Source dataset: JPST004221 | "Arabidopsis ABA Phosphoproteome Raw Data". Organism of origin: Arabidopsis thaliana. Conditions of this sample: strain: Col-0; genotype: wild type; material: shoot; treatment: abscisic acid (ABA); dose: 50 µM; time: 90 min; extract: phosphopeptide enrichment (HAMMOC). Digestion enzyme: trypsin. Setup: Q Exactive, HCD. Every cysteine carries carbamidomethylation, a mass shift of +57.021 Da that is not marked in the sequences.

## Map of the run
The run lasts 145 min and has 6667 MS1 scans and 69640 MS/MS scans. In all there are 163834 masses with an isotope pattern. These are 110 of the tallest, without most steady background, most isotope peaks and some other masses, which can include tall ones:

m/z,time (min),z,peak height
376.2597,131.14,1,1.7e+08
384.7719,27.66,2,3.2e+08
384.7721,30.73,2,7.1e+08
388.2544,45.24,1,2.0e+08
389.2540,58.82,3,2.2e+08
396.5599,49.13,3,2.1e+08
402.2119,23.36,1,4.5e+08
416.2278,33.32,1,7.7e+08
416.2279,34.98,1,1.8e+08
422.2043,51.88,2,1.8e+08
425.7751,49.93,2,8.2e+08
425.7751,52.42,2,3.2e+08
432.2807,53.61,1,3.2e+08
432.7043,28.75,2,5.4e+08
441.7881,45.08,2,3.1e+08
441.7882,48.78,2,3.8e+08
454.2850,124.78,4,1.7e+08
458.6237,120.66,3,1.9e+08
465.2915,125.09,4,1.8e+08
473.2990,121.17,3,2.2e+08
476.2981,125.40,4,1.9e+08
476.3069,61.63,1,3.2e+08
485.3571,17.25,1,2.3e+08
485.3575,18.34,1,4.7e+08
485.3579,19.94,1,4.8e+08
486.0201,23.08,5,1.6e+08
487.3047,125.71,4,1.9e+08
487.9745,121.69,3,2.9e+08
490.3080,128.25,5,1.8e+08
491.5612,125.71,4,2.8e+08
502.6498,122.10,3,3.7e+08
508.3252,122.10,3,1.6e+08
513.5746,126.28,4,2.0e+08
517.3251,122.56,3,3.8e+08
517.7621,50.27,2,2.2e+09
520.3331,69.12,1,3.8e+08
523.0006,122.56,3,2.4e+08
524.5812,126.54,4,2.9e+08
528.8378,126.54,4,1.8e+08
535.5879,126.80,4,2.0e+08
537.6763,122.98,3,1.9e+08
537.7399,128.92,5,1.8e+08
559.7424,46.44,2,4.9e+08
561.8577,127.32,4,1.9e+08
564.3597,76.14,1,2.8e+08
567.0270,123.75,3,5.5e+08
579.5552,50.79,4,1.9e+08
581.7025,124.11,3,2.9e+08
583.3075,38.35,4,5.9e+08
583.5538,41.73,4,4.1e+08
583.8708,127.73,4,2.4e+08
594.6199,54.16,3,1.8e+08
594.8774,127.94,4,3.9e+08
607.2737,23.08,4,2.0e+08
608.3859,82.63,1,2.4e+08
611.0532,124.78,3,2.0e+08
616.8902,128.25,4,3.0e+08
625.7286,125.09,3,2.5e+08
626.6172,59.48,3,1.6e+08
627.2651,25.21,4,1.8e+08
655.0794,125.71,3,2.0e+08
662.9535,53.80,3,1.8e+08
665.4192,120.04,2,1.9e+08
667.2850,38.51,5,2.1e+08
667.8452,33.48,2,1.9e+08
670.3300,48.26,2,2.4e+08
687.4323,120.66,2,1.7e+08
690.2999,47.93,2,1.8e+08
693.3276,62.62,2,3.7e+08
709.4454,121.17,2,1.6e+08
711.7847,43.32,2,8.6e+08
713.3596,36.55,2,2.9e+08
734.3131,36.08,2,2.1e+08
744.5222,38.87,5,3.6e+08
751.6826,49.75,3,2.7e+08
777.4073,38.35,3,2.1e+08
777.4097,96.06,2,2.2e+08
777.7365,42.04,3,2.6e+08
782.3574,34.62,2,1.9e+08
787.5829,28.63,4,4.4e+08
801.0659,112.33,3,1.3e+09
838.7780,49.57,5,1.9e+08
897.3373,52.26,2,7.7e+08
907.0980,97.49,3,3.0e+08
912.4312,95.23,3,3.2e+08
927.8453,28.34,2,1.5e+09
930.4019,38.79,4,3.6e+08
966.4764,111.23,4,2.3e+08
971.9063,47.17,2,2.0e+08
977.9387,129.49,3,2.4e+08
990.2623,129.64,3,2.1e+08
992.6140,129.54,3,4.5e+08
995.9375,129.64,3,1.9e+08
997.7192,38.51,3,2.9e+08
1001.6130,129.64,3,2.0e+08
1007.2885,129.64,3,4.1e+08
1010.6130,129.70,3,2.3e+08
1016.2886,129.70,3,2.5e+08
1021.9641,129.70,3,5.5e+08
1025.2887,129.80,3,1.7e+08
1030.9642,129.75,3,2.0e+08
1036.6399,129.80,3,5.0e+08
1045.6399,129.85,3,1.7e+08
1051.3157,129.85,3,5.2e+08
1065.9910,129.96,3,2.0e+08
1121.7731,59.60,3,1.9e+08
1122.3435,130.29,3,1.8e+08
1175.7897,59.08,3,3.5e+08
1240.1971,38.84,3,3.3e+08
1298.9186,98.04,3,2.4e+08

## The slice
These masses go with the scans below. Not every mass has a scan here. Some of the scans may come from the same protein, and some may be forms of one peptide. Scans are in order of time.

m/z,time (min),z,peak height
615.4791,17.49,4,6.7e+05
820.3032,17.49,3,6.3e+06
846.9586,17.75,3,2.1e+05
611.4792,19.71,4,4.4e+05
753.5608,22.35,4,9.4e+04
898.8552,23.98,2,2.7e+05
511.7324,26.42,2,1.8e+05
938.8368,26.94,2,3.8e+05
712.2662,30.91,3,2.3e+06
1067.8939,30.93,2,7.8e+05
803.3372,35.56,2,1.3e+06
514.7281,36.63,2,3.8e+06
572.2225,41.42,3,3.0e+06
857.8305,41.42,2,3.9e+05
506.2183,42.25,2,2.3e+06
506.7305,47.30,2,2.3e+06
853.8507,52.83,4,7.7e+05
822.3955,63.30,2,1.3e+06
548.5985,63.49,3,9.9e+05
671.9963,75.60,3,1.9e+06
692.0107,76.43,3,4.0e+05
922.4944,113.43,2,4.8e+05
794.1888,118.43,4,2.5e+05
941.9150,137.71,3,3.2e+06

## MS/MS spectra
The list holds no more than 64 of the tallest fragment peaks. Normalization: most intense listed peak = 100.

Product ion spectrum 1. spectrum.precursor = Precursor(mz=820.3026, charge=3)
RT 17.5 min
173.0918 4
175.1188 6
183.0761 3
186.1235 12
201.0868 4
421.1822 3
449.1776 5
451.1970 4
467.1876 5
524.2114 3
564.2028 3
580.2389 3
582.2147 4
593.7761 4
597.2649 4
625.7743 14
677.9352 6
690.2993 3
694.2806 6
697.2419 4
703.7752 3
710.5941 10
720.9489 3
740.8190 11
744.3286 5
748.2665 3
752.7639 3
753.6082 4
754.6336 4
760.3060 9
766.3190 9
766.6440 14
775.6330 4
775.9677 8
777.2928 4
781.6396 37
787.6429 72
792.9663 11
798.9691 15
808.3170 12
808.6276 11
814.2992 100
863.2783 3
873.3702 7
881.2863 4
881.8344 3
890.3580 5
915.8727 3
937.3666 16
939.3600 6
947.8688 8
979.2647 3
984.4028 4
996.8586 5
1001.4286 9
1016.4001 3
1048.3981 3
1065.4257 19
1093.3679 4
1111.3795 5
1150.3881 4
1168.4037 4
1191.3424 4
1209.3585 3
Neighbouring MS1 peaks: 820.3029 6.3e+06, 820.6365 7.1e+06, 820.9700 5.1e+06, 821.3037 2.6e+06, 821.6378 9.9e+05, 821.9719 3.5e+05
Match: EAEHDDS(+79.97)DTEGKQENNEM(+15.99)ER (prob. 0.99)
Protein: Uncharacterized protein (At5g47690, A0A178U9B2)
Annotated peaks:
173.0918 → a(2)
175.1188 → y(1)
183.0761 → b(2)-H2O
186.1235 → GK internal
201.0868 → b(2)
449.1776 → b(4)-H2O
451.1970 → y(3)
467.1876 → b(4)
524.2114 → y(8)-H2O 2+
564.2028 → b(5)-H2O
580.2389 → y(4)
582.2147 → b(5)
593.7761 → y(10)-CH4SO 2+
597.2649 → y(9) 2+
625.7743 → y(10) 2+
690.2993 → y(11) 2+
694.2806 → y(5)
697.2419 → b(6)
710.5941 → y(17) 3+
740.8190 → y(12) 2+
744.3286 → y(6)-CH4SO
752.7639 → b(13)-H2O 2+
753.6082 → y(18) 3+
777.2928 → y(19) 3+
787.6429 → precursor-H3PO4 3+
798.9691 → precursor-CH4SO 3+
808.3170 → y(6)
814.2992 → precursor-H2O 3+
873.3702 → y(7)-CH4SO
881.2863 → b(8)-H3PO4
881.8344 → y(14) 2+
890.3580 → y(15)-H3PO4 2+
937.3666 → y(7)
947.8688 → y(16)-H3PO4 2+
979.2647 → b(8)
996.8586 → y(16) 2+
1001.4286 → y(8)-CH4SO
1016.4001 → y(17)-H3PO4 2+
1048.3981 → y(8)-NH3
1065.4257 → y(8)
1111.3795 → b(10)-H3PO4
1168.4037 → b(11)-H3PO4
1191.3424 → b(10)-H2O
1209.3585 → b(10)

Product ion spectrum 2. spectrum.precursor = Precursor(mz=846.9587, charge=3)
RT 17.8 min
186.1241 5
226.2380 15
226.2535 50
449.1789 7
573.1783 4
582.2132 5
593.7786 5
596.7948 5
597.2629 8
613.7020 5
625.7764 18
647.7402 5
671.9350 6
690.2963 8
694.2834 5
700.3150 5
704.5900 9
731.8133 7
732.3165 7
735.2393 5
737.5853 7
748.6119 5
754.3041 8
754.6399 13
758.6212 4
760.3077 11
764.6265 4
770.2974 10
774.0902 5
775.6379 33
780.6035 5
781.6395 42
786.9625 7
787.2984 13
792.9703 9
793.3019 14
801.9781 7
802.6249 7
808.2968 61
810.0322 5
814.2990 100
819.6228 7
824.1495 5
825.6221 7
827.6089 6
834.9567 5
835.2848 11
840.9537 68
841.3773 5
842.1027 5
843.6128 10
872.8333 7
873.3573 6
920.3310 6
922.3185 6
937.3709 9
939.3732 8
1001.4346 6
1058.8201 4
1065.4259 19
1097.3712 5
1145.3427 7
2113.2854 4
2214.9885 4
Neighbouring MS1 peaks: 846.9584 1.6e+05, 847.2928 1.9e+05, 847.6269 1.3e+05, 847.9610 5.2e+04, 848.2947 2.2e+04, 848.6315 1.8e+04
Against scan 1, the neutral mass is about 79.97 Da heavier. Recurring here: scan 1's b(5), y(5), y(7), y(8), y(9) 2+, y(10) 2+ and y(11) 2+.
Match: EAEHDDS(+79.97)DT(+79.97)EGKQENNEM(+15.99)ER (prob. 0.90)
Protein: Uncharacterized protein (At5g47690, A0A178U9B2)
Annotated peaks:
449.1789 → b(4)-H2O
582.2132 → b(5)
593.7786 → y(10)-CH4SO 2+
597.2629 → y(9) 2+
625.7764 → y(10) 2+
690.2963 → y(11) 2+
694.2834 → y(5)
731.8133 → y(12)-H3PO4 2+
732.3165 → y(12)-H3PO4 2+ M+1
814.2990 → precursor-H3PO4 3+
825.6221 → precursor-CH4SO 3+
840.9537 → precursor-H2O 3+
872.8333 → y(14)-H3PO4 2+
920.3310 → y(7)-NH3
937.3709 → y(7)
1001.4346 → y(8)-CH4SO
1065.4259 → y(8)

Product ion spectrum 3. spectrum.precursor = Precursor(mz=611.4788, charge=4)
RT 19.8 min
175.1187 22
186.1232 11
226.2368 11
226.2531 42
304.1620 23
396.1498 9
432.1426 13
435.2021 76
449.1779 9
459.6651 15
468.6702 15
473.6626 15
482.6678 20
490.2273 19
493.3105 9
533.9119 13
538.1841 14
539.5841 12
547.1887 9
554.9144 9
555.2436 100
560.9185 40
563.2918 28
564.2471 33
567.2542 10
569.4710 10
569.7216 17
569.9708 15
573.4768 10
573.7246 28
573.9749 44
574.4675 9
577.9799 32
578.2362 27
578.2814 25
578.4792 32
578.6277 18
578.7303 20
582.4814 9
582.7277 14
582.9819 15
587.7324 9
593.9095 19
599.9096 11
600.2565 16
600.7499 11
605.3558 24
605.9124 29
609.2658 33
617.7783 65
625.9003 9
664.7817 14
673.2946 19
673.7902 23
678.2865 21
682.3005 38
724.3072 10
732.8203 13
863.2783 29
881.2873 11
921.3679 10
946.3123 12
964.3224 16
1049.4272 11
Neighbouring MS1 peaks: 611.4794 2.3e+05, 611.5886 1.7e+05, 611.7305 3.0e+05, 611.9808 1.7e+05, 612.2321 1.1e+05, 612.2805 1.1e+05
Against scan 1, the neutral mass is about 16.00 Da lighter. Recurring here: scan 1's y(1). Moved by the same mass: scan 1's y(3) to 435.2021, y(4) to 564.2471, y(5) to 678.2865, y(7) to 921.3679, y(8) to 1049.4272.
Match: EAEHDDS(+79.97)DTEGKQENNEMER (prob. 0.98)
Protein: Uncharacterized protein (At5g47690, A0A178U9B2)
Annotated peaks:
175.1187 → y(1)
304.1620 → y(2)
435.2021 → y(3)
449.1779 → b(4)-H2O
564.2471 → y(4)
609.2658 → y(10)-NH3 2+
617.7783 → y(10) 2+
673.2946 → y(11)-H2O 2+
673.7902 → y(11)-NH3 2+
678.2865 → y(5)
682.3005 → y(11) 2+
724.3072 → y(12)-NH3 2+
732.8203 → y(12) 2+
881.2873 → b(8)-H3PO4
921.3679 → y(7)
1049.4272 → y(8)

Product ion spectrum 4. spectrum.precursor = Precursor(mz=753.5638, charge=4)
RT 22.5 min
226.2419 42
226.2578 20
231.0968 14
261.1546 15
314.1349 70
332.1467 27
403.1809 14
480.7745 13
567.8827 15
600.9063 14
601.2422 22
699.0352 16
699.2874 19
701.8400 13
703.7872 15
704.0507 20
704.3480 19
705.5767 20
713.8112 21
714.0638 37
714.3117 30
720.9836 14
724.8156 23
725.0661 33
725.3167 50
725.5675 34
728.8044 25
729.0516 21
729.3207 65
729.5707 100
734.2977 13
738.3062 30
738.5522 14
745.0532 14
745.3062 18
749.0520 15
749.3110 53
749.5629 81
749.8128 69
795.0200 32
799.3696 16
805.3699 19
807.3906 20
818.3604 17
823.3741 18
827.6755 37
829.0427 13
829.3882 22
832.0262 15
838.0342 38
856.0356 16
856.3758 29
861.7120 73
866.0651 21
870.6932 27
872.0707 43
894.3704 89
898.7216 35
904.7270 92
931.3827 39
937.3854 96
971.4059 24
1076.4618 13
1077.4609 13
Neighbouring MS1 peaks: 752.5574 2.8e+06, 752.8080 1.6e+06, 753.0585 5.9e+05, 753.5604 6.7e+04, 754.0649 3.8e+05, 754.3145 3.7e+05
Match: unknown

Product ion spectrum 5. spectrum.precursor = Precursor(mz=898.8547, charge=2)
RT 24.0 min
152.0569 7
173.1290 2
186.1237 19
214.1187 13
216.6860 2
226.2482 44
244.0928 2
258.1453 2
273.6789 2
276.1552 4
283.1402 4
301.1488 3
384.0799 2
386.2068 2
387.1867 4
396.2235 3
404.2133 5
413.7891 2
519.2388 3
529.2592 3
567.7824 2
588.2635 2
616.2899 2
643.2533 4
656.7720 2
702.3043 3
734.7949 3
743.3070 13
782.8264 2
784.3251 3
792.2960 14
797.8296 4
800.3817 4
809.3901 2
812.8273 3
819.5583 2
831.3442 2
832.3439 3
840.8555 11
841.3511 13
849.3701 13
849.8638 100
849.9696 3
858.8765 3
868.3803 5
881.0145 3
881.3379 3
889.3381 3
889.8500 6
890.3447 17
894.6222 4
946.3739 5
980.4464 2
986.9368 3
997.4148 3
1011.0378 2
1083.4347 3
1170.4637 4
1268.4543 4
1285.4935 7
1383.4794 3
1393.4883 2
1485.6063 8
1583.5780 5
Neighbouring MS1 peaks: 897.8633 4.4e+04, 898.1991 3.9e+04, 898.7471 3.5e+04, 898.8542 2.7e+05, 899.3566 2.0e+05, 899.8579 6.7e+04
Match: NVSLDSHDENS(+79.97)DQEK (prob. 0.99)
Protein: Uncharacterized protein (At5g47690, A0A178U9B2)
Annotated peaks:
186.1237 → a(2)
214.1187 → b(2)
244.0928 → EN internal
258.1453 → y(2)-H2O
276.1552 → y(2)
283.1402 → b(3)-H2O
301.1488 → b(3)
386.2068 → y(3)-H2O
387.1867 → y(3)-NH3
396.2235 → b(4)-H2O
404.2133 → y(3)
519.2388 → y(4)
529.2592 → b(5)
588.2635 → y(5)-H3PO4
616.2899 → b(6)
643.2533 → y(11)-H3PO4 2+
702.3043 → y(6)-H3PO4
743.3070 → y(13)-H3PO4 2+
792.2960 → y(13) 2+
831.3442 → y(7)-H3PO4
849.8638 → precursor-H3PO4 2+
868.3803 → b(8)
889.8500 → precursor-H2O 2+
890.3447 → precursor-NH3 2+
946.3739 → y(8)-H3PO4
997.4148 → b(9)
1083.4347 → y(9)-H3PO4
1170.4637 → y(10)-H3PO4
1268.4543 → y(10)
1285.4935 → y(11)-H3PO4
1383.4794 → y(11)
1393.4883 → b(12)
1485.6063 → y(13)-H3PO4
1583.5780 → y(13)

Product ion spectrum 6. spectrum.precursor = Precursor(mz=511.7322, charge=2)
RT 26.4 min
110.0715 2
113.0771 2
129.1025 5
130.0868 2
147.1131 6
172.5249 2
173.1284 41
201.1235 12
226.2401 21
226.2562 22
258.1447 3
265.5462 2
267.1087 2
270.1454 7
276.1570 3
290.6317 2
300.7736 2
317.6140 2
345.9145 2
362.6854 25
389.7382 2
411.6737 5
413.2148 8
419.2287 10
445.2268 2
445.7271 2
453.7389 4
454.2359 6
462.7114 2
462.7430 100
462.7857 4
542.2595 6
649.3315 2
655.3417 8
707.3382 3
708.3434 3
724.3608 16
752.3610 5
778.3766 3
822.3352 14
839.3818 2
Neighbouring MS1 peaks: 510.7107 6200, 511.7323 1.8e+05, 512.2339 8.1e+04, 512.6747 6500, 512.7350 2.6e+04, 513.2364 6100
Match: SLS(+79.97)LEHEK (prob. 0.99)
Protein: Uncharacterized protein (At5g47690, A0A178U9B2)
Annotated peaks:
110.0715 → imm H
129.1025 → y(1)-H2O
130.0868 → y(1)-NH3
147.1131 → y(1)
173.1284 → a(2)
201.1235 → b(2)
258.1447 → y(2)-H2O
267.1087 → EH internal
270.1454 → b(3)-H3PO4
276.1570 → y(2)
362.6854 → y(6)-H3PO4 2+
411.6737 → y(6) 2+
413.2148 → y(3)
419.2287 → y(7)-H3PO4 2+
462.7430 → precursor-H3PO4 2+
542.2595 → y(4)
649.3315 → b(6)-H3PO4
655.3417 → y(5)
724.3608 → y(6)-H3PO4
778.3766 → b(7)-H3PO4
822.3352 → y(6)

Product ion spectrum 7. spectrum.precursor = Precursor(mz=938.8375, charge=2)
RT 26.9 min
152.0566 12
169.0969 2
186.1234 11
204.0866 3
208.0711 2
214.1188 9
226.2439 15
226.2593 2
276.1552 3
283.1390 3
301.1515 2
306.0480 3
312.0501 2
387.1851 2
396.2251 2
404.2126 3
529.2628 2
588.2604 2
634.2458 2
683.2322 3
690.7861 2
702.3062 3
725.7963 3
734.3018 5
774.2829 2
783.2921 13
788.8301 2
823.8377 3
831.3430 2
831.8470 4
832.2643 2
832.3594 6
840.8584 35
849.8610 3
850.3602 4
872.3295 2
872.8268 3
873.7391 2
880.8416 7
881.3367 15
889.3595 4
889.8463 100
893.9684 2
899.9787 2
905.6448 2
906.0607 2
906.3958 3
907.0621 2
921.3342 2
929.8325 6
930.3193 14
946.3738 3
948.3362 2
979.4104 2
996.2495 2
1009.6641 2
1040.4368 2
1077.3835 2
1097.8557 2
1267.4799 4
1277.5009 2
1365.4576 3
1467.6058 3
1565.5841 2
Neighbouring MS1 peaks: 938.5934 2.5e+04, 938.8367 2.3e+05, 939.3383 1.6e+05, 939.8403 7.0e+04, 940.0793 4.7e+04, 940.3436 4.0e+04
Relative to scan 5, the neutral mass is about 79.97 Da heavier. Recurring here: scan 5's b(2), b(3), b(5), y(2) and y(3). Shifted by that mass, divided by the ion's charge: that scan's b(8) to 948.3362, b(9) to 1077.3835, y(13) 2+ to 832.2643.
Match: NVSLDS(+79.97)HDENS(+79.97)DQEK (prob. 0.99)
Protein: Uncharacterized protein (At5g47690, A0A178U9B2)
Annotated peaks:
186.1234 → a(2)
214.1188 → b(2)
276.1552 → y(2)
283.1390 → b(3)-H2O
301.1515 → b(3)
387.1851 → y(3)-NH3
396.2251 → b(4)-H2O
404.2126 → y(3)
529.2628 → b(5)
588.2604 → y(5)-H3PO4
683.2322 → y(11)-H3PO4 2+
702.3062 → y(6)-H3PO4
783.2921 → y(13)-H3PO4 2+
831.3430 → y(7)-H3PO4
832.2643 → y(13) 2+
850.3602 → b(8)-H3PO4
889.8463 → precursor-H3PO4 2+
929.8325 → precursor-H2O 2+
930.3193 → precursor-NH3 2+
946.3738 → y(8)-H3PO4
948.3362 → b(8)
979.4104 → b(9)-H3PO4
1077.3835 → b(9)
1365.4576 → y(11)-H3PO4
1565.5841 → y(13)-H3PO4

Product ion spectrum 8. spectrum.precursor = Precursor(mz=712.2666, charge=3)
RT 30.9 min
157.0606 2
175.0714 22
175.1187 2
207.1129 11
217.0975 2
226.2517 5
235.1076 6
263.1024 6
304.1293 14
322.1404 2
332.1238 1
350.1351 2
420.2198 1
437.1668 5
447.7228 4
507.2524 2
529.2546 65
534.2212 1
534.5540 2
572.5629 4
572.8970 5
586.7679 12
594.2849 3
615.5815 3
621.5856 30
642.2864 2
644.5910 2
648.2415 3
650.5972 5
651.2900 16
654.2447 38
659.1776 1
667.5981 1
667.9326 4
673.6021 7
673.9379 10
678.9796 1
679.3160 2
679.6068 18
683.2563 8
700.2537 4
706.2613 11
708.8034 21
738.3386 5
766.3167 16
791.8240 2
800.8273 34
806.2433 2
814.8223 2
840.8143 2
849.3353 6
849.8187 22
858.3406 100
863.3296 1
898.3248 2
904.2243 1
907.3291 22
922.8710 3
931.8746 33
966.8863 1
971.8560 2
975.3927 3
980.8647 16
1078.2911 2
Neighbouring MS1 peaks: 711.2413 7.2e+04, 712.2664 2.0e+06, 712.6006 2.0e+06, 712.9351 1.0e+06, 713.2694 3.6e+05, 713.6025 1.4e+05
Match: SSFDS(+79.97)DDEDYRGSSSSASR (prob. 0.99)
Protein: Zinc finger (Ran-binding) family protein (SED1, Q9C7M2)
Annotated peaks:
157.0606 → b(2)-H2O
175.0714 → b(2)
175.1187 → y(1)
207.1129 → SF-CO internal
217.0975 → SF-H2O internal
235.1076 → SF internal
263.1024 → FD internal
304.1293 → b(3)-H2O
322.1404 → b(3)
332.1238 → SFD-H2O internal
350.1351 → SFD internal
420.2198 → y(4)
437.1668 → b(4)
447.7228 → y(9) 2+
507.2524 → y(5)
529.2546 → y(10) 2+
586.7679 → y(11) 2+
594.2849 → y(6)
642.2864 → y(12)-H2O 2+
651.2900 → y(12) 2+
654.2447 → y(17) 3+
679.6068 → precursor-H3PO4 3+
683.2563 → y(18) 3+
706.2613 → precursor-H2O 3+
708.8034 → y(13) 2+
738.3386 → y(8)
766.3167 → y(14) 2+
800.8273 → y(15)-H3PO4 2+
840.8143 → y(15)-H2O 2+
849.8187 → y(15) 2+
858.3406 → y(16)-H3PO4 2+
898.3248 → y(16)-H2O 2+
907.3291 → y(16) 2+
931.8746 → y(17)-H3PO4 2+
971.8560 → y(17)-H2O 2+
975.3927 → y(18)-H3PO4 2+
980.8647 → y(17) 2+
1078.2911 → b(9)

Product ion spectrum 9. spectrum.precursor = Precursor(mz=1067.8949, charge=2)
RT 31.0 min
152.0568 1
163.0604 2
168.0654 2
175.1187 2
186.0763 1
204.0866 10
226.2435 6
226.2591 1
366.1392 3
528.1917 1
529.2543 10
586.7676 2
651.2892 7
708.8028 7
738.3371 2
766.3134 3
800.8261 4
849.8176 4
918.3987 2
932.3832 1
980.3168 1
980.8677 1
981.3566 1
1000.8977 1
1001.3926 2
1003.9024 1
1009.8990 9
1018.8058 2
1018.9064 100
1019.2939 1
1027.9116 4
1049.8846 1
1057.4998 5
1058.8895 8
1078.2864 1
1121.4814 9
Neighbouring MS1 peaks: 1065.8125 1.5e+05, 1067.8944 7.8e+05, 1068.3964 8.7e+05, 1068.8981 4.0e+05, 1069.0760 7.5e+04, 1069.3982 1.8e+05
The same neutral mass as scan 8, in a different charge state and at about the same time. The peaks in common include that scan's y(8), y(10) 2+, y(11) 2+, y(12) 2+, y(13) 2+, y(14) 2+, y(15) 2+ and y(17) 2+.
Match: SSFDS(+79.97)DDEDYRGSSSSASR (prob. 0.99)
Protein: Zinc finger (Ran-binding) family protein (SED1, Q9C7M2)
Annotated peaks:
175.1187 → y(1)
529.2543 → y(10) 2+
586.7676 → y(11) 2+
651.2892 → y(12) 2+
708.8028 → y(13) 2+
738.3371 → y(8)
766.3134 → y(14) 2+
800.8261 → y(15)-H3PO4 2+
849.8176 → y(15) 2+
980.3168 → b(9)-H3PO4
980.8677 → y(17) 2+
1018.9064 → precursor-H3PO4 2+
1057.4998 → y(10)
1058.8895 → precursor-H2O 2+
1078.2864 → b(9)

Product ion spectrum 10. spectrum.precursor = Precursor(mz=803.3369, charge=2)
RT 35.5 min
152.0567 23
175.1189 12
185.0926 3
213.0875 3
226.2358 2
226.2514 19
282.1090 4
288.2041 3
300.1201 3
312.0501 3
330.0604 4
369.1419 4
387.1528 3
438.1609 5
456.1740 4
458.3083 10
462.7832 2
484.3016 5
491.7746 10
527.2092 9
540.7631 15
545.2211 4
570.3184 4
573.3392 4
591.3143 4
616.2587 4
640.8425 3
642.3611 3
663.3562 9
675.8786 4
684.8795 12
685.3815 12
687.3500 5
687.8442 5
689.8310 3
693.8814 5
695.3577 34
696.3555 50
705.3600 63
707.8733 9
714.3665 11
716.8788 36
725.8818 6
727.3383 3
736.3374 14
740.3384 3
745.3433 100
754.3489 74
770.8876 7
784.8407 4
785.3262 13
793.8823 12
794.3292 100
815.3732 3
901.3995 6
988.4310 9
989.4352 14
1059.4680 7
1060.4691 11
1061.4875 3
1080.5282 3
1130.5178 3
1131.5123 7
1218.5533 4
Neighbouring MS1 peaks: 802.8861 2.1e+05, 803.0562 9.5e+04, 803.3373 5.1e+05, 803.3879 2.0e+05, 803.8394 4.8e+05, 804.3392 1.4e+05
Match: ETQS(+79.97)PSRS(+79.97)DGLIR (prob. 0.65); or ET(+79.97)QSPSRS(+79.97)DGLIR (prob. 0.30)
Protein: Dentin sialophosphoprotein-like protein (C24_LOCUS21514, A0A5S9Y2E1)
Annotated peaks for the leading candidate:
175.1189 → y(1)
213.0875 → b(2)-H2O
288.2041 → y(2)
458.3083 → y(4)
491.7746 → y(9)-H3PO4 2+
540.7631 → y(9) 2+
573.3392 → y(5)
642.3611 → y(6)-H3PO4
689.8310 → y(12)-H3PO4 2+
740.3384 → y(6)
754.3489 → precursor-H3PO4 2+
794.3292 → precursor-H2O 2+
1080.5282 → y(9)

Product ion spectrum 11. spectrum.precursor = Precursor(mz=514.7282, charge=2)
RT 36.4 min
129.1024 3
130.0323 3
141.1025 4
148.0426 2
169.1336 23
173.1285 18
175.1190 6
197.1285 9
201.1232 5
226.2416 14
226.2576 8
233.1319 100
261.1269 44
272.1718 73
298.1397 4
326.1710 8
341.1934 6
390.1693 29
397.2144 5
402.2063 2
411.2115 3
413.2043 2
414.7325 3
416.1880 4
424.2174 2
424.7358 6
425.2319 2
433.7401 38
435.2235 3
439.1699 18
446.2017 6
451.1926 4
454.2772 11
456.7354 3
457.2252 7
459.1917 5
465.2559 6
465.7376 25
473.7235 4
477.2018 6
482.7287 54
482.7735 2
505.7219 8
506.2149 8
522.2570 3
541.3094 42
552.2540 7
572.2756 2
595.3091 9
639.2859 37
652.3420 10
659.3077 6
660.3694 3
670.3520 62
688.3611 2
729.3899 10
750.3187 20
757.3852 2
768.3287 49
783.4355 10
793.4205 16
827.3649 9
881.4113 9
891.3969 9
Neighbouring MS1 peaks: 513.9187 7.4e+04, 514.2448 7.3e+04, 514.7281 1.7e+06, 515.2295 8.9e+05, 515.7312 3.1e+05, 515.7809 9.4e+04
Match: M(+15.99)LESIS(+79.97)PR (prob. 0.99)
Protein: Uncharacterized protein (At5g47690, A0A178U9B2)
Annotated peaks:
173.1285 → SI-CO internal
175.1190 → y(1)
197.1285 → b(2)-CH4SO
201.1232 → SI internal
233.1319 → a(2)
261.1269 → b(2)
272.1718 → y(2)
326.1710 → b(3)-CH4SO
341.1934 → y(3)-H3PO4
390.1693 → b(3)
413.2043 → b(4)-CH4SO
439.1699 → y(3)
454.2772 → y(4)-H3PO4
459.1917 → b(4)-H2O
465.7376 → precursor-H3PO4 2+
477.2018 → b(4)
482.7287 → precursor-CH4SO 2+
505.7219 → precursor-H2O 2+
506.2149 → precursor-NH3 2+
541.3094 → y(5)-H3PO4
552.2540 → y(4)
572.2756 → b(5)-H2O
639.2859 → y(5)
659.3077 → b(6)-H3PO4
670.3520 → y(6)-H3PO4
750.3187 → y(6)-H2O
768.3287 → y(6)
783.4355 → y(7)-H3PO4
881.4113 → y(7)

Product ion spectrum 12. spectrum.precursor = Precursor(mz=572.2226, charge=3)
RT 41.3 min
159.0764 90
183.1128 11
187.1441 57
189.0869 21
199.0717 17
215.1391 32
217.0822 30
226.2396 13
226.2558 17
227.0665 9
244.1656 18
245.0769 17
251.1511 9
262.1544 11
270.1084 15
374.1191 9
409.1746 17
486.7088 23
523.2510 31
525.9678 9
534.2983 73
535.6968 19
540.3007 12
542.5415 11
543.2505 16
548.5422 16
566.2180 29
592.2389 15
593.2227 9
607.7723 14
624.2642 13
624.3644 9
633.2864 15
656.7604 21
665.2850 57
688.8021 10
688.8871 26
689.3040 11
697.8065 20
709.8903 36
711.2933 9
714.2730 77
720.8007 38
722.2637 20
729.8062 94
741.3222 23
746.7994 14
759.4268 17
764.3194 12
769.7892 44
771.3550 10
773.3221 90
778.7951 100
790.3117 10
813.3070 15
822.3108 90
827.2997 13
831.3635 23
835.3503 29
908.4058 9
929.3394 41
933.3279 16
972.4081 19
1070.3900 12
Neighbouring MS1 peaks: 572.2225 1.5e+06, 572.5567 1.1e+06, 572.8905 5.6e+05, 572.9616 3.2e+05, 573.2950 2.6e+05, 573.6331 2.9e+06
Match: ASEDELHLES(+79.97)DM(+15.99)DK (prob. 0.99)
Protein: Uncharacterized protein (At5g47690, A0A178U9B2)
Annotated peaks:
159.0764 → b(2)
189.0869 → SE-CO internal
199.0717 → SE-H2O internal
217.0822 → SE internal
227.0665 → ED-H2O internal
245.0769 → ED internal
251.1511 → LH internal
270.1084 → b(3)-H2O
374.1191 → EDE internal
409.1746 → y(3)
486.7088 → y(8)-H3PO4 2+
535.6968 → y(8) 2+
543.2505 → y(9)-H3PO4 2+
548.5422 → y(13) 3+
566.2180 → precursor-H2O 3+
592.2389 → y(9) 2+
593.2227 → y(5)-H3PO4
607.7723 → y(10)-H3PO4 2+
656.7604 → y(10) 2+
665.2850 → y(11)-H3PO4 2+
714.2730 → y(11) 2+
722.2637 → y(6)-H3PO4
729.8062 → y(12)-H3PO4 2+
746.7994 → y(12)-CH4SO 2+
764.3194 → b(7)-H2O
769.7892 → y(12)-H2O 2+
773.3221 → y(13)-H3PO4 2+
778.7951 → y(12) 2+
790.3117 → y(13)-CH4SO 2+
813.3070 → y(13)-H2O 2+
822.3108 → y(13) 2+
835.3503 → y(7)-H3PO4
933.3279 → y(7)
972.4081 → y(8)-H3PO4
1070.3900 → y(8)

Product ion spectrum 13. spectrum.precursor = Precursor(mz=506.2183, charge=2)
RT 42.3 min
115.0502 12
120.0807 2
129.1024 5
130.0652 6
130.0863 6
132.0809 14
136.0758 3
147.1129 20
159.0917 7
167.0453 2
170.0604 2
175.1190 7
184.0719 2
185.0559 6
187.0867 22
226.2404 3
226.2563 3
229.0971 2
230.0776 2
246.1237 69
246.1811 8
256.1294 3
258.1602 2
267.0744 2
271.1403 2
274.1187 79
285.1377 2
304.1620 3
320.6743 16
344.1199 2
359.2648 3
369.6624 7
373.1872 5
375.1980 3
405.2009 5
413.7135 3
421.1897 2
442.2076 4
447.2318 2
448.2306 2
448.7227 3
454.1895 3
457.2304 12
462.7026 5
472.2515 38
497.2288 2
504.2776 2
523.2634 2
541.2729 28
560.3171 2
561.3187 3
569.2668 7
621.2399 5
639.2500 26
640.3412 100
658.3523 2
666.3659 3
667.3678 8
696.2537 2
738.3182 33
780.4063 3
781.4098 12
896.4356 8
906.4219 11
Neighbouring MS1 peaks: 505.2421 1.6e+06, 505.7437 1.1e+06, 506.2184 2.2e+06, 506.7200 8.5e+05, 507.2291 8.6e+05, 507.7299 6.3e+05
Match: SWVS(+79.97)PAER (prob. 0.99)
Protein: Ultraviolet-B receptor UVR8 (UVR8, Q9FN03)
Annotated peaks:
159.0917 → imm W
175.1190 → y(1)
246.1237 → a(2)
267.0744 → VS(+79.97) internal
271.1403 → y(5)-H3PO4 2+
274.1187 → b(2)
304.1620 → y(2)
320.6743 → y(6)-H3PO4 2+
369.6624 → y(6) 2+
373.1872 → b(3)
375.1980 → y(3)
413.7135 → y(7)-H3PO4 2+
442.2076 → b(4)-H3PO4
454.1895 → y(7)-NH3 2+
457.2304 → precursor-H3PO4 2+
462.7026 → y(7) 2+
472.2515 → y(4)
541.2729 → y(5)-H3PO4
621.2399 → y(5)-H2O
639.2500 → y(5)
640.3412 → y(6)-H3PO4
738.3182 → y(6)

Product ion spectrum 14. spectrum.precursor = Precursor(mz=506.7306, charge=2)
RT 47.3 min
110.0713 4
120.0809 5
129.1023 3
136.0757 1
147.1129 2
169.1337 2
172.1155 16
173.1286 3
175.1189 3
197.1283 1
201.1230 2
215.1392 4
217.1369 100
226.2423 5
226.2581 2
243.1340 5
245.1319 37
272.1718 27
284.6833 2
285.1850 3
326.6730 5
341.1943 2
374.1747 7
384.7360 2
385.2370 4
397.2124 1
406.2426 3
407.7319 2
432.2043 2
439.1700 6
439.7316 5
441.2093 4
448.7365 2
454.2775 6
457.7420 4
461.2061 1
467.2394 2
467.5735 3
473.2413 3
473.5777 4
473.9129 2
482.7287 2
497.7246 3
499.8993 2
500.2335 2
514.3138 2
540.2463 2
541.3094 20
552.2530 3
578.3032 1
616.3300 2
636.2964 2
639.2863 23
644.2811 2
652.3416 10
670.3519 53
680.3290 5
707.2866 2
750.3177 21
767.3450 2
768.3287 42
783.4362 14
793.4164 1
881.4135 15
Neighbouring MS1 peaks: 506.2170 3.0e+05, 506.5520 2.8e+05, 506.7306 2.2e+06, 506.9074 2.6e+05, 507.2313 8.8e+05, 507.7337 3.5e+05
Relative to scan 11, the neutral mass is about 16.00 Da lighter. The peaks in common include scan 11's y(1), y(2), y(3), y(4), y(5), y(6) and y(7). Moved by the same mass: scan 11's b(2) to 245.1319, b(3) to 374.1747, b(4) to 461.2061.
Match: MLESIS(+79.97)PR (prob. 0.99)
Protein: Uncharacterized protein (At5g47690, A0A178U9B2)
Annotated peaks:
173.1286 → SI-CO internal
175.1189 → y(1)
201.1230 → SI internal
215.1392 → LE-CO internal
217.1369 → a(2)
243.1340 → LE internal
245.1319 → b(2)
272.1718 → y(2)
341.1943 → y(3)-H3PO4
374.1747 → b(3)
432.2043 → y(7)-H2O 2+
439.1700 → y(3)
441.2093 → y(7) 2+
454.2775 → y(4)-H3PO4
457.7420 → precursor-H3PO4 2+
461.2061 → b(4)
497.7246 → precursor-H2O 2+
541.3094 → y(5)-H3PO4
552.2530 → y(4)
639.2863 → y(5)
670.3519 → y(6)-H3PO4
750.3177 → y(6)-H2O
768.3287 → y(6)
783.4362 → y(7)-H3PO4
881.4135 → y(7)

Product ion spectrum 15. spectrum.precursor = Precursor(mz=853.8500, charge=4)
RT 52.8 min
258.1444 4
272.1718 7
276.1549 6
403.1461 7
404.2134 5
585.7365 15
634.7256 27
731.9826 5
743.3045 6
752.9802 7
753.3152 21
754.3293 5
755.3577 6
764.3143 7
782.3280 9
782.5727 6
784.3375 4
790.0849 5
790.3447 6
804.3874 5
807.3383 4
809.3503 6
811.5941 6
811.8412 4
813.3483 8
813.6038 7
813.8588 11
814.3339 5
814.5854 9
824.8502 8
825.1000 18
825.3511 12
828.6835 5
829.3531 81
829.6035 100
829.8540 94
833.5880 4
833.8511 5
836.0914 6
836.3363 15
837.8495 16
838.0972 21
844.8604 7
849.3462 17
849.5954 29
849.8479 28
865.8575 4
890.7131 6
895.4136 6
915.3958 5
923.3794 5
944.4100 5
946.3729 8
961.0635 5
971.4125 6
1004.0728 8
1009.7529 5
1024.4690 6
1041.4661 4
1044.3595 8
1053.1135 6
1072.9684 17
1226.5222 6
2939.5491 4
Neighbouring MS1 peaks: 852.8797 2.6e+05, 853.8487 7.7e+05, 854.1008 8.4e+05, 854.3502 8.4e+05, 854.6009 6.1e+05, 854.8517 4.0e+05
Match: ASEDELHLESDM(+15.99)DKNVSLDSHDENS(+79.97)DQEK (prob. 0.70); or ASEDELHLESDM(+15.99)DKNVSLDS(+79.97)HDENSDQEK (prob. 0.30)
Protein: Uncharacterized protein (At5g47690, A0A178U9B2)
Annotated peaks for the leading candidate:
258.1444 → y(2)-H2O
276.1549 → y(2)
403.1461 → b(4)
404.2134 → y(3)
585.7365 → y(10)-H3PO4 2+
634.7256 → y(10) 2+
743.3045 → y(13)-H3PO4 2+
764.3143 → b(7)-H2O
782.3280 → b(7)
790.3447 → b(21) 3+
814.3339 → y(27) 4+
814.5854 → y(27) 4+ M+1
828.6835 → b(22) 3+
829.3531 → precursor-H3PO4 4+
829.6035 → precursor-H3PO4 4+ M+1
829.8540 → precursor-H3PO4 4+ M+2
836.0914 → y(28) 4+
836.3363 → y(28) 4+ M+1
837.8495 → precursor-CH4SO 4+
838.0972 → precursor-CH4SO 4+ M+1
849.3462 → precursor-H2O 4+
849.5954 → precursor-NH3 4+
849.8479 → precursor-NH3 4+ M+1
865.8575 → b(15) 2+
895.4136 → b(8)
915.3958 → b(16) 2+
923.3794 → y(23) 3+
946.3729 → y(8)-H3PO4
961.0635 → y(24) 3+
971.4125 → y(17)-H3PO4 2+
1004.0728 → y(25) 3+
1024.4690 → b(9)
1044.3595 → y(8)
1072.9684 → b(19) 2+
1226.5222 → b(11)

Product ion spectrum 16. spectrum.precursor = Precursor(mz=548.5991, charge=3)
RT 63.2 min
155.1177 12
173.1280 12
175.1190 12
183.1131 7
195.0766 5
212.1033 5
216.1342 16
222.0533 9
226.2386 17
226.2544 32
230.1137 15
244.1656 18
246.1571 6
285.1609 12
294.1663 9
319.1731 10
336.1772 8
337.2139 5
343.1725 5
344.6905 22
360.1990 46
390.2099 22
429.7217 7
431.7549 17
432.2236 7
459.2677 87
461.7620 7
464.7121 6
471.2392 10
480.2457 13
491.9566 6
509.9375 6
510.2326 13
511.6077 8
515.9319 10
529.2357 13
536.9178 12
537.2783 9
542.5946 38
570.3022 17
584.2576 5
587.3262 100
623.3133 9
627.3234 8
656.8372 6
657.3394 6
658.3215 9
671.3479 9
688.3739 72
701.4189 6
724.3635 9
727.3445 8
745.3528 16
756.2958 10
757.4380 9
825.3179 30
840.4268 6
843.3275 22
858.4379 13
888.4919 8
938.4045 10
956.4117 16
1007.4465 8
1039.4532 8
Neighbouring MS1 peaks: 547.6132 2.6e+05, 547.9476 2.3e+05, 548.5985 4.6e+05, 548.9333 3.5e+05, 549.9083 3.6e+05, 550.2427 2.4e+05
Match: SKFS(+79.97)PESLTQVNAR (prob. 0.98)
Protein: Dentin sialophosphoprotein-like protein (C24_LOCUS21514, A0A5S9Y2E1)
Annotated peaks:
175.1190 → y(1)
212.1033 → TQ-H2O internal
216.1342 → b(2)
230.1137 → TQ internal
246.1571 → y(2)
294.1663 → y(5) 2+
336.1772 → y(6)-NH3 2+
343.1725 → y(3)-NH3
344.6905 → y(6) 2+
360.1990 → y(3)
429.7217 → b(8)-H3PO4 2+
432.2236 → b(4)-H3PO4
459.2677 → y(4)
480.2457 → b(9)-H3PO4 2+
529.2357 → b(9) 2+
542.5946 → precursor-H2O 3+
570.3022 → y(5)-NH3
584.2576 → b(10)-H2O 2+
587.3262 → y(5)
658.3215 → b(6)-H3PO4
671.3479 → y(6)-NH3
688.3739 → y(6)
745.3528 → b(7)-H3PO4
756.2958 → b(6)
825.3179 → b(7)-H2O
843.3275 → b(7)
858.4379 → b(8)-H3PO4
888.4919 → y(8)
938.4045 → b(8)-H2O
956.4117 → b(8)
1039.4532 → b(9)-H2O

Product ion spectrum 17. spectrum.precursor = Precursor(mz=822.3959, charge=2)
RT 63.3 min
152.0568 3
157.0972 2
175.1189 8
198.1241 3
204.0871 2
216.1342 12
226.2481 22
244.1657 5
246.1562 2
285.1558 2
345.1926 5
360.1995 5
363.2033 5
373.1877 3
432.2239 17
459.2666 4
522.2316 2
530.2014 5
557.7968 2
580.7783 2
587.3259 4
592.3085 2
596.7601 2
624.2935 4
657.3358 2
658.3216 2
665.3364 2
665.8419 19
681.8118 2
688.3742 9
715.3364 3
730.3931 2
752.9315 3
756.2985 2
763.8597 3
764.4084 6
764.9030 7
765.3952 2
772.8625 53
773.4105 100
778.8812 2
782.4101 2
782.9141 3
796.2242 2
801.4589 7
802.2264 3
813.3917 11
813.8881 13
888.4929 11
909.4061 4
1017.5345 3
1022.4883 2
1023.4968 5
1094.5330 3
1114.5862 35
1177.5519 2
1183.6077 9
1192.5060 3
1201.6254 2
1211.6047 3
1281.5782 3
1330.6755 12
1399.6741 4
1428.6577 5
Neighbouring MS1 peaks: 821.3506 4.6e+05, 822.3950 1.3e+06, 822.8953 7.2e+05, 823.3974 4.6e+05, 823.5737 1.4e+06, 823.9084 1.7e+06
Same neutral mass as scan 16, in a different charge state and at about the same time. Shared peaks include that scan's b(6), y(1), y(2), y(3), y(4), y(5), y(6) and y(8).
Match: SKFS(+79.97)PESLTQVNAR (prob. 0.99)
Protein: Dentin sialophosphoprotein-like protein (C24_LOCUS21514, A0A5S9Y2E1)
Annotated peaks:
175.1189 → y(1)
198.1241 → b(2)-H2O
216.1342 → b(2)
246.1562 → y(2)
285.1558 → VNA internal
345.1926 → b(3)-H2O
360.1995 → y(3)
363.2033 → b(3)
432.2239 → b(4)-H3PO4
459.2666 → y(4)
530.2014 → b(4)
557.7968 → y(10) 2+
587.3259 → y(5)
592.3085 → y(11)-H3PO4 2+
658.3216 → b(6)-H3PO4
665.8419 → y(12)-H3PO4 2+
688.3742 → y(6)
756.2985 → b(6)
773.4105 → precursor-H3PO4 2+
778.8812 → y(13) 2+
801.4589 → y(7)
813.3917 → precursor-H2O 2+
813.8881 → precursor-NH3 2+
888.4929 → y(8)
1017.5345 → y(9)
1114.5862 → y(10)
1183.6077 → y(11)-H3PO4
1281.5782 → y(11)
1330.6755 → y(12)-H3PO4
1428.6577 → y(12)

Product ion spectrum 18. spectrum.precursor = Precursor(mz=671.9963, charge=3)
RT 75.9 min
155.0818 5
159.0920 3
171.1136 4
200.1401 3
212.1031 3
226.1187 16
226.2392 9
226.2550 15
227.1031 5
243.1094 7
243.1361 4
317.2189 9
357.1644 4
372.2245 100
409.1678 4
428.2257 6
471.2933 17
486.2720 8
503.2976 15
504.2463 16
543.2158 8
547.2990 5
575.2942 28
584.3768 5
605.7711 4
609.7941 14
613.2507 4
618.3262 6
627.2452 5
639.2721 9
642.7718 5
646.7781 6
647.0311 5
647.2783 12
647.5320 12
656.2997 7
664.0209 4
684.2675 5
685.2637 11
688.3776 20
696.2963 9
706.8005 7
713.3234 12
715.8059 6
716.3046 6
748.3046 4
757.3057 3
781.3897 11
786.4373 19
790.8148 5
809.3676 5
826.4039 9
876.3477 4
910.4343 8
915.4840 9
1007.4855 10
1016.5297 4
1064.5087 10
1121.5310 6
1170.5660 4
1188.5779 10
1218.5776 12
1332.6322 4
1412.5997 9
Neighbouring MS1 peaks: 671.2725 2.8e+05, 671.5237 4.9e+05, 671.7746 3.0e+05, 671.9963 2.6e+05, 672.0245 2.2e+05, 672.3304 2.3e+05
Match: NQN(+0.98)GQLGLGDTEDSLVPQK (prob. 0.95)
Protein: Ultraviolet-B receptor UVR8 (UVR8, Q9FN03)
Annotated peaks:
243.1094 → b(2)
372.2245 → y(3)
471.2933 → y(4)
543.2158 → b(5)
584.3768 → y(5)
639.2721 → b(6)-NH3
656.2997 → b(6)
696.2963 → b(7)-NH3
713.3234 → b(7)
786.4373 → y(7)
826.4039 → b(8)
915.4840 → y(8)
1007.4855 → precursor 2+
1016.5297 → y(9)
1170.5660 → y(11)-H2O
1188.5779 → y(11)
1412.5997 → b(14)-H2O

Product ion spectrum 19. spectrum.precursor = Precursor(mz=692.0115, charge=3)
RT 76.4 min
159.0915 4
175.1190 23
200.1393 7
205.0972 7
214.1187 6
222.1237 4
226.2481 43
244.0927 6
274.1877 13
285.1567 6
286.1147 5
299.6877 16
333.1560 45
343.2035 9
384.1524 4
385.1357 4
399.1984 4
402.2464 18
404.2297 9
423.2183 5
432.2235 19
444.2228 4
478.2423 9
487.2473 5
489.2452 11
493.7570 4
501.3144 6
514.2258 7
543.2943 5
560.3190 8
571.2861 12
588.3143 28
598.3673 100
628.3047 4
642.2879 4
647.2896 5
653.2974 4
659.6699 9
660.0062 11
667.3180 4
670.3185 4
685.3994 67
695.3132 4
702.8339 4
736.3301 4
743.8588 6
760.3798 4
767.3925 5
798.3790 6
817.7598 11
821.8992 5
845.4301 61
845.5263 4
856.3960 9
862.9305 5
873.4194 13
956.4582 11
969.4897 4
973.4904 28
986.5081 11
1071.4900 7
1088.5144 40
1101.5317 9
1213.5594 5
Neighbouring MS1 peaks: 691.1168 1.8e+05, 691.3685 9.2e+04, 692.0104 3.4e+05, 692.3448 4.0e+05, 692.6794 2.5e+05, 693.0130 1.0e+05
Match: FGQVGVGNNLDQCSPVQVR (prob. 0.99)
Protein: Ultraviolet-B receptor UVR8 (UVR8, Q9FN03)
Annotated peaks:
175.1190 → y(1)
205.0972 → b(2)
214.1187 → GVG internal
244.0927 → DQ internal
274.1877 → y(2)
285.1567 → GQV internal
286.1147 → GNN internal
299.6877 → y(5) 2+
333.1560 → b(3)
343.2035 → y(6) 2+
399.1984 → GNNL internal
402.2464 → y(3)
404.2297 → a(4)
423.2183 → y(7) 2+
432.2235 → b(4)
478.2423 → y(8)-H2O 2+
487.2473 → y(8) 2+
489.2452 → b(5)
501.3144 → y(4)
560.3190 → a(6)
571.2861 → b(6)-NH3
588.3143 → b(6)
598.3673 → y(5)
628.3047 → b(7)-NH3
685.3994 → y(6)
743.8588 → y(13) 2+
821.8992 → y(15) 2+
845.4301 → y(7)
856.3960 → b(9)-NH3
862.9305 → y(16)-NH3 2+
873.4194 → b(9)
956.4582 → y(8)-NH3
973.4904 → y(8)
986.5081 → b(10)
1071.4900 → y(9)-NH3
1088.5144 → y(9)
1101.5317 → b(11)

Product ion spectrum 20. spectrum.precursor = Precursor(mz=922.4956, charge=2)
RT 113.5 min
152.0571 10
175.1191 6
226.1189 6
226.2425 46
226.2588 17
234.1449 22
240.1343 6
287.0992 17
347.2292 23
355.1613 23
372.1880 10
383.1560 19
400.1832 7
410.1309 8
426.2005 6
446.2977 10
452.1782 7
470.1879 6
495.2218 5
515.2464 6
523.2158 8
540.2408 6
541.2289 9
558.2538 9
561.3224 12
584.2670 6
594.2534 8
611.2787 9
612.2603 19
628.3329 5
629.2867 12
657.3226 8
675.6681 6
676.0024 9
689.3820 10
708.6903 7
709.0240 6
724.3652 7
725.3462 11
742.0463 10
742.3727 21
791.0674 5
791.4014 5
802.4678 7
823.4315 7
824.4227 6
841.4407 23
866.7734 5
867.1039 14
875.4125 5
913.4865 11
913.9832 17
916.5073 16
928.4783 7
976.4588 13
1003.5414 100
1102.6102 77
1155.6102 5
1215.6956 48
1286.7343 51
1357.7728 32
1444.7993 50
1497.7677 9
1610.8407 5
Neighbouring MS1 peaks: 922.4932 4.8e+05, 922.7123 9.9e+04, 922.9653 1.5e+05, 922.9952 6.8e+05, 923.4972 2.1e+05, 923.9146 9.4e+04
Match: NN(+0.98)GLSAALVSNLQDVLSK (prob. 0.98)
Protein: Survival protein SurE-like phosphatase/nucleotidase domain-containing protein (At1g72880, A0A178WAH4)
Annotated peaks:
234.1449 → y(2)
287.0992 → b(3)
347.2292 → y(3)
372.1880 → a(4)
383.1560 → b(4)-NH3
400.1832 → b(4)
446.2977 → y(4)
470.1879 → b(5)-NH3
540.2408 → b(6)-H2O
541.2289 → b(6)-NH3
558.2538 → b(6)
561.3224 → y(5)
611.2787 → b(7)-H2O
612.2603 → b(7)-NH3
629.2867 → b(7)
689.3820 → y(6)
724.3652 → b(8)-H2O
725.3462 → b(8)-NH3
742.3727 → b(8)
802.4678 → y(7)
823.4315 → b(9)-H2O
824.4227 → b(9)-NH3
841.4407 → b(9)
913.4865 → precursor-H2O 2+
913.9832 → precursor-NH3 2+
916.5073 → y(8)
928.4783 → b(10)
1003.5414 → y(9)
1102.6102 → y(10)
1155.6102 → b(12)
1215.6956 → y(11)
1286.7343 → y(12)
1357.7728 → y(13)
1444.7993 → y(14)
1497.7677 → b(15)
1610.8407 → b(16)

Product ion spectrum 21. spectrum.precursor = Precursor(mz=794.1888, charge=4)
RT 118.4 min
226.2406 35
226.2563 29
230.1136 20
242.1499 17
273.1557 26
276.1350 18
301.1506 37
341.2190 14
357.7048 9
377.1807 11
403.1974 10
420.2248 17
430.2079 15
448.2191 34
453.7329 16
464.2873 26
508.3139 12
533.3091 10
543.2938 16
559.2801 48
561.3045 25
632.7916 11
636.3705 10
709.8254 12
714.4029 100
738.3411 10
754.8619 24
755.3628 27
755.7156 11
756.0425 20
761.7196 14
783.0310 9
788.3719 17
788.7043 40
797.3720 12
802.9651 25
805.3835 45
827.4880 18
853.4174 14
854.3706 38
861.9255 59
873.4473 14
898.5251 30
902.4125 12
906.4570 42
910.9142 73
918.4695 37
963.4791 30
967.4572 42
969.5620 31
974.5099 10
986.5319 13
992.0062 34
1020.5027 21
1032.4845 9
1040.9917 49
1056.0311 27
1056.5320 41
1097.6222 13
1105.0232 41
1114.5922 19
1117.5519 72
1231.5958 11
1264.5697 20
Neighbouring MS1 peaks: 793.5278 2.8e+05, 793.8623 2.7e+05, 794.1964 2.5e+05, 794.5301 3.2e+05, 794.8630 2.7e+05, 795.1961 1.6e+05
Match: VLQAAQDFLQINNNPPTVIQAAIPDILEK (prob. 0.90)
Protein: Cystine lyase CORI3 (CORI3, Q9SUR6)
Annotated peaks:
341.2190 → b(3)
357.7048 → y(6) 2+
714.4029 → y(6)
802.9651 → y(15) 2+
827.4880 → y(7)
873.4473 → b(8)
898.5251 → y(8)
969.5620 → y(9)
986.5319 → b(9)
1097.6222 → y(10)
1114.5922 → b(10)

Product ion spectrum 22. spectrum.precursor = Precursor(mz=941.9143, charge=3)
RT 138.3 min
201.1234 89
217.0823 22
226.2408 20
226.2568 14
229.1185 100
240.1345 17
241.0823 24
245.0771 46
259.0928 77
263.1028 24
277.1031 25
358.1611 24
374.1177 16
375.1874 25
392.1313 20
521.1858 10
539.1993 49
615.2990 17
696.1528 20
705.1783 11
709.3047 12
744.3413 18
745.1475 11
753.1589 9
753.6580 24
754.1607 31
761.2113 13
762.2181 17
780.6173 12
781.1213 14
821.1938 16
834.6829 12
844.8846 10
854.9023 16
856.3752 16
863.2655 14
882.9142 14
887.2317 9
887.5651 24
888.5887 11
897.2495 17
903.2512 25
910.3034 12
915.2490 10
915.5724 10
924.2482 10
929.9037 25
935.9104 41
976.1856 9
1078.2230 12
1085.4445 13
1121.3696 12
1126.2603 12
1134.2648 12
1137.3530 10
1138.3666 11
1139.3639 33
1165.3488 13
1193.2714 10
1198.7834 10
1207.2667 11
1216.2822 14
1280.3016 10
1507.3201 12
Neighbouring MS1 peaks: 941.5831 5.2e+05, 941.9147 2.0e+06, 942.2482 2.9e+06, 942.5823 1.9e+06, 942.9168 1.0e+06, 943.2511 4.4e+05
Match: unidentified

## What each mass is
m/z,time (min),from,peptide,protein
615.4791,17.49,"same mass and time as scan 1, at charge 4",EAEHDDS(+79.97)DTEGKQENNEM(+15.99)ER,Uncharacterized protein (A0A178U9B2)
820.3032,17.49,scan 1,EAEHDDS(+79.97)DTEGKQENNEM(+15.99)ER,Uncharacterized protein (A0A178U9B2)
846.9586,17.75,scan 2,EAEHDDS(+79.97)DT(+79.97)EGKQENNEM(+15.99)ER,Uncharacterized protein (A0A178U9B2)
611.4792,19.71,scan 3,EAEHDDS(+79.97)DTEGKQENNEMER,Uncharacterized protein (A0A178U9B2)
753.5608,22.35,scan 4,unlabelled,-
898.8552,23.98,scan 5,NVSLDSHDENS(+79.97)DQEK,Uncharacterized protein (A0A178U9B2)
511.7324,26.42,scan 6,SLS(+79.97)LEHEK,Uncharacterized protein (A0A178U9B2)
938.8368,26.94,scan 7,NVSLDS(+79.97)HDENS(+79.97)DQEK,Uncharacterized protein (A0A178U9B2)
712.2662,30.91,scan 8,SSFDS(+79.97)DDEDYRGSSSSASR,SED1
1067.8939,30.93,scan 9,SSFDS(+79.97)DDEDYRGSSSSASR,SED1
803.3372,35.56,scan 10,ETQS(+79.97)PSRS(+79.97)DGLIR (site uncertain),Dentin sialophosphoprotein-like protein (A0A5S9Y2E1)
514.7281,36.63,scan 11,M(+15.99)LESIS(+79.97)PR,Uncharacterized protein (A0A178U9B2)
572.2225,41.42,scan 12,ASEDELHLES(+79.97)DM(+15.99)DK,Uncharacterized protein (A0A178U9B2)
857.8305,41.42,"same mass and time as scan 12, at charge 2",ASEDELHLES(+79.97)DM(+15.99)DK,Uncharacterized protein (A0A178U9B2)
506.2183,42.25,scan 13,SWVS(+79.97)PAER,UVR8
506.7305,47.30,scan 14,MLESIS(+79.97)PR,Uncharacterized protein (A0A178U9B2)
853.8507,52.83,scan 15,ASEDELHLESDM(+15.99)DKNVSLDSHDENS(+79.97)DQEK (site uncertain),Uncharacterized protein (A0A178U9B2)
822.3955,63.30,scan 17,SKFS(+79.97)PESLTQVNAR,Dentin sialophosphoprotein-like protein (A0A5S9Y2E1)
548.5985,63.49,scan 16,SKFS(+79.97)PESLTQVNAR,Dentin sialophosphoprotein-like protein (A0A5S9Y2E1)
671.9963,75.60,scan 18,NQN(+0.98)GQLGLGDTEDSLVPQK,UVR8
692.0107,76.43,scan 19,FGQVGVGNNLDQCSPVQVR,UVR8
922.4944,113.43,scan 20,NN(+0.98)GLSAALVSNLQDVLSK,Survival protein SurE-like phosphatase/nucleotidase domain-containing protein (A0A178WAH4)
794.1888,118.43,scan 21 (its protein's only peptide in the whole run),VLQAAQDFLQINNNPPTVIQAAIPDILEK,CORI3 (rests on one peptide)
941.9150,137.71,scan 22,unlabelled,-

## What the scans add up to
- Scans 1, 2, 3, 5, 6, 7, 11, 12, 14 and 15: 6 peptides of Uncharacterized protein (At5g47690, A0A178U9B2). These scans cover residues 1265-1301, 1485-1492 and 1558-1577 of its 1607 residues.
- Scans 10, 16 and 17: 2 peptides of Dentin sialophosphoprotein-like protein (C24_LOCUS21514, A0A5S9Y2E1). These scans cover residues 696-709 and 719-731 of its 1115 residues.
- Scans 13, 18 and 19: 3 peptides of Ultraviolet-B receptor UVR8 (UVR8, Q9FN03). These scans cover residues 147-165, 305-323 and 399-406 of its 440 residues.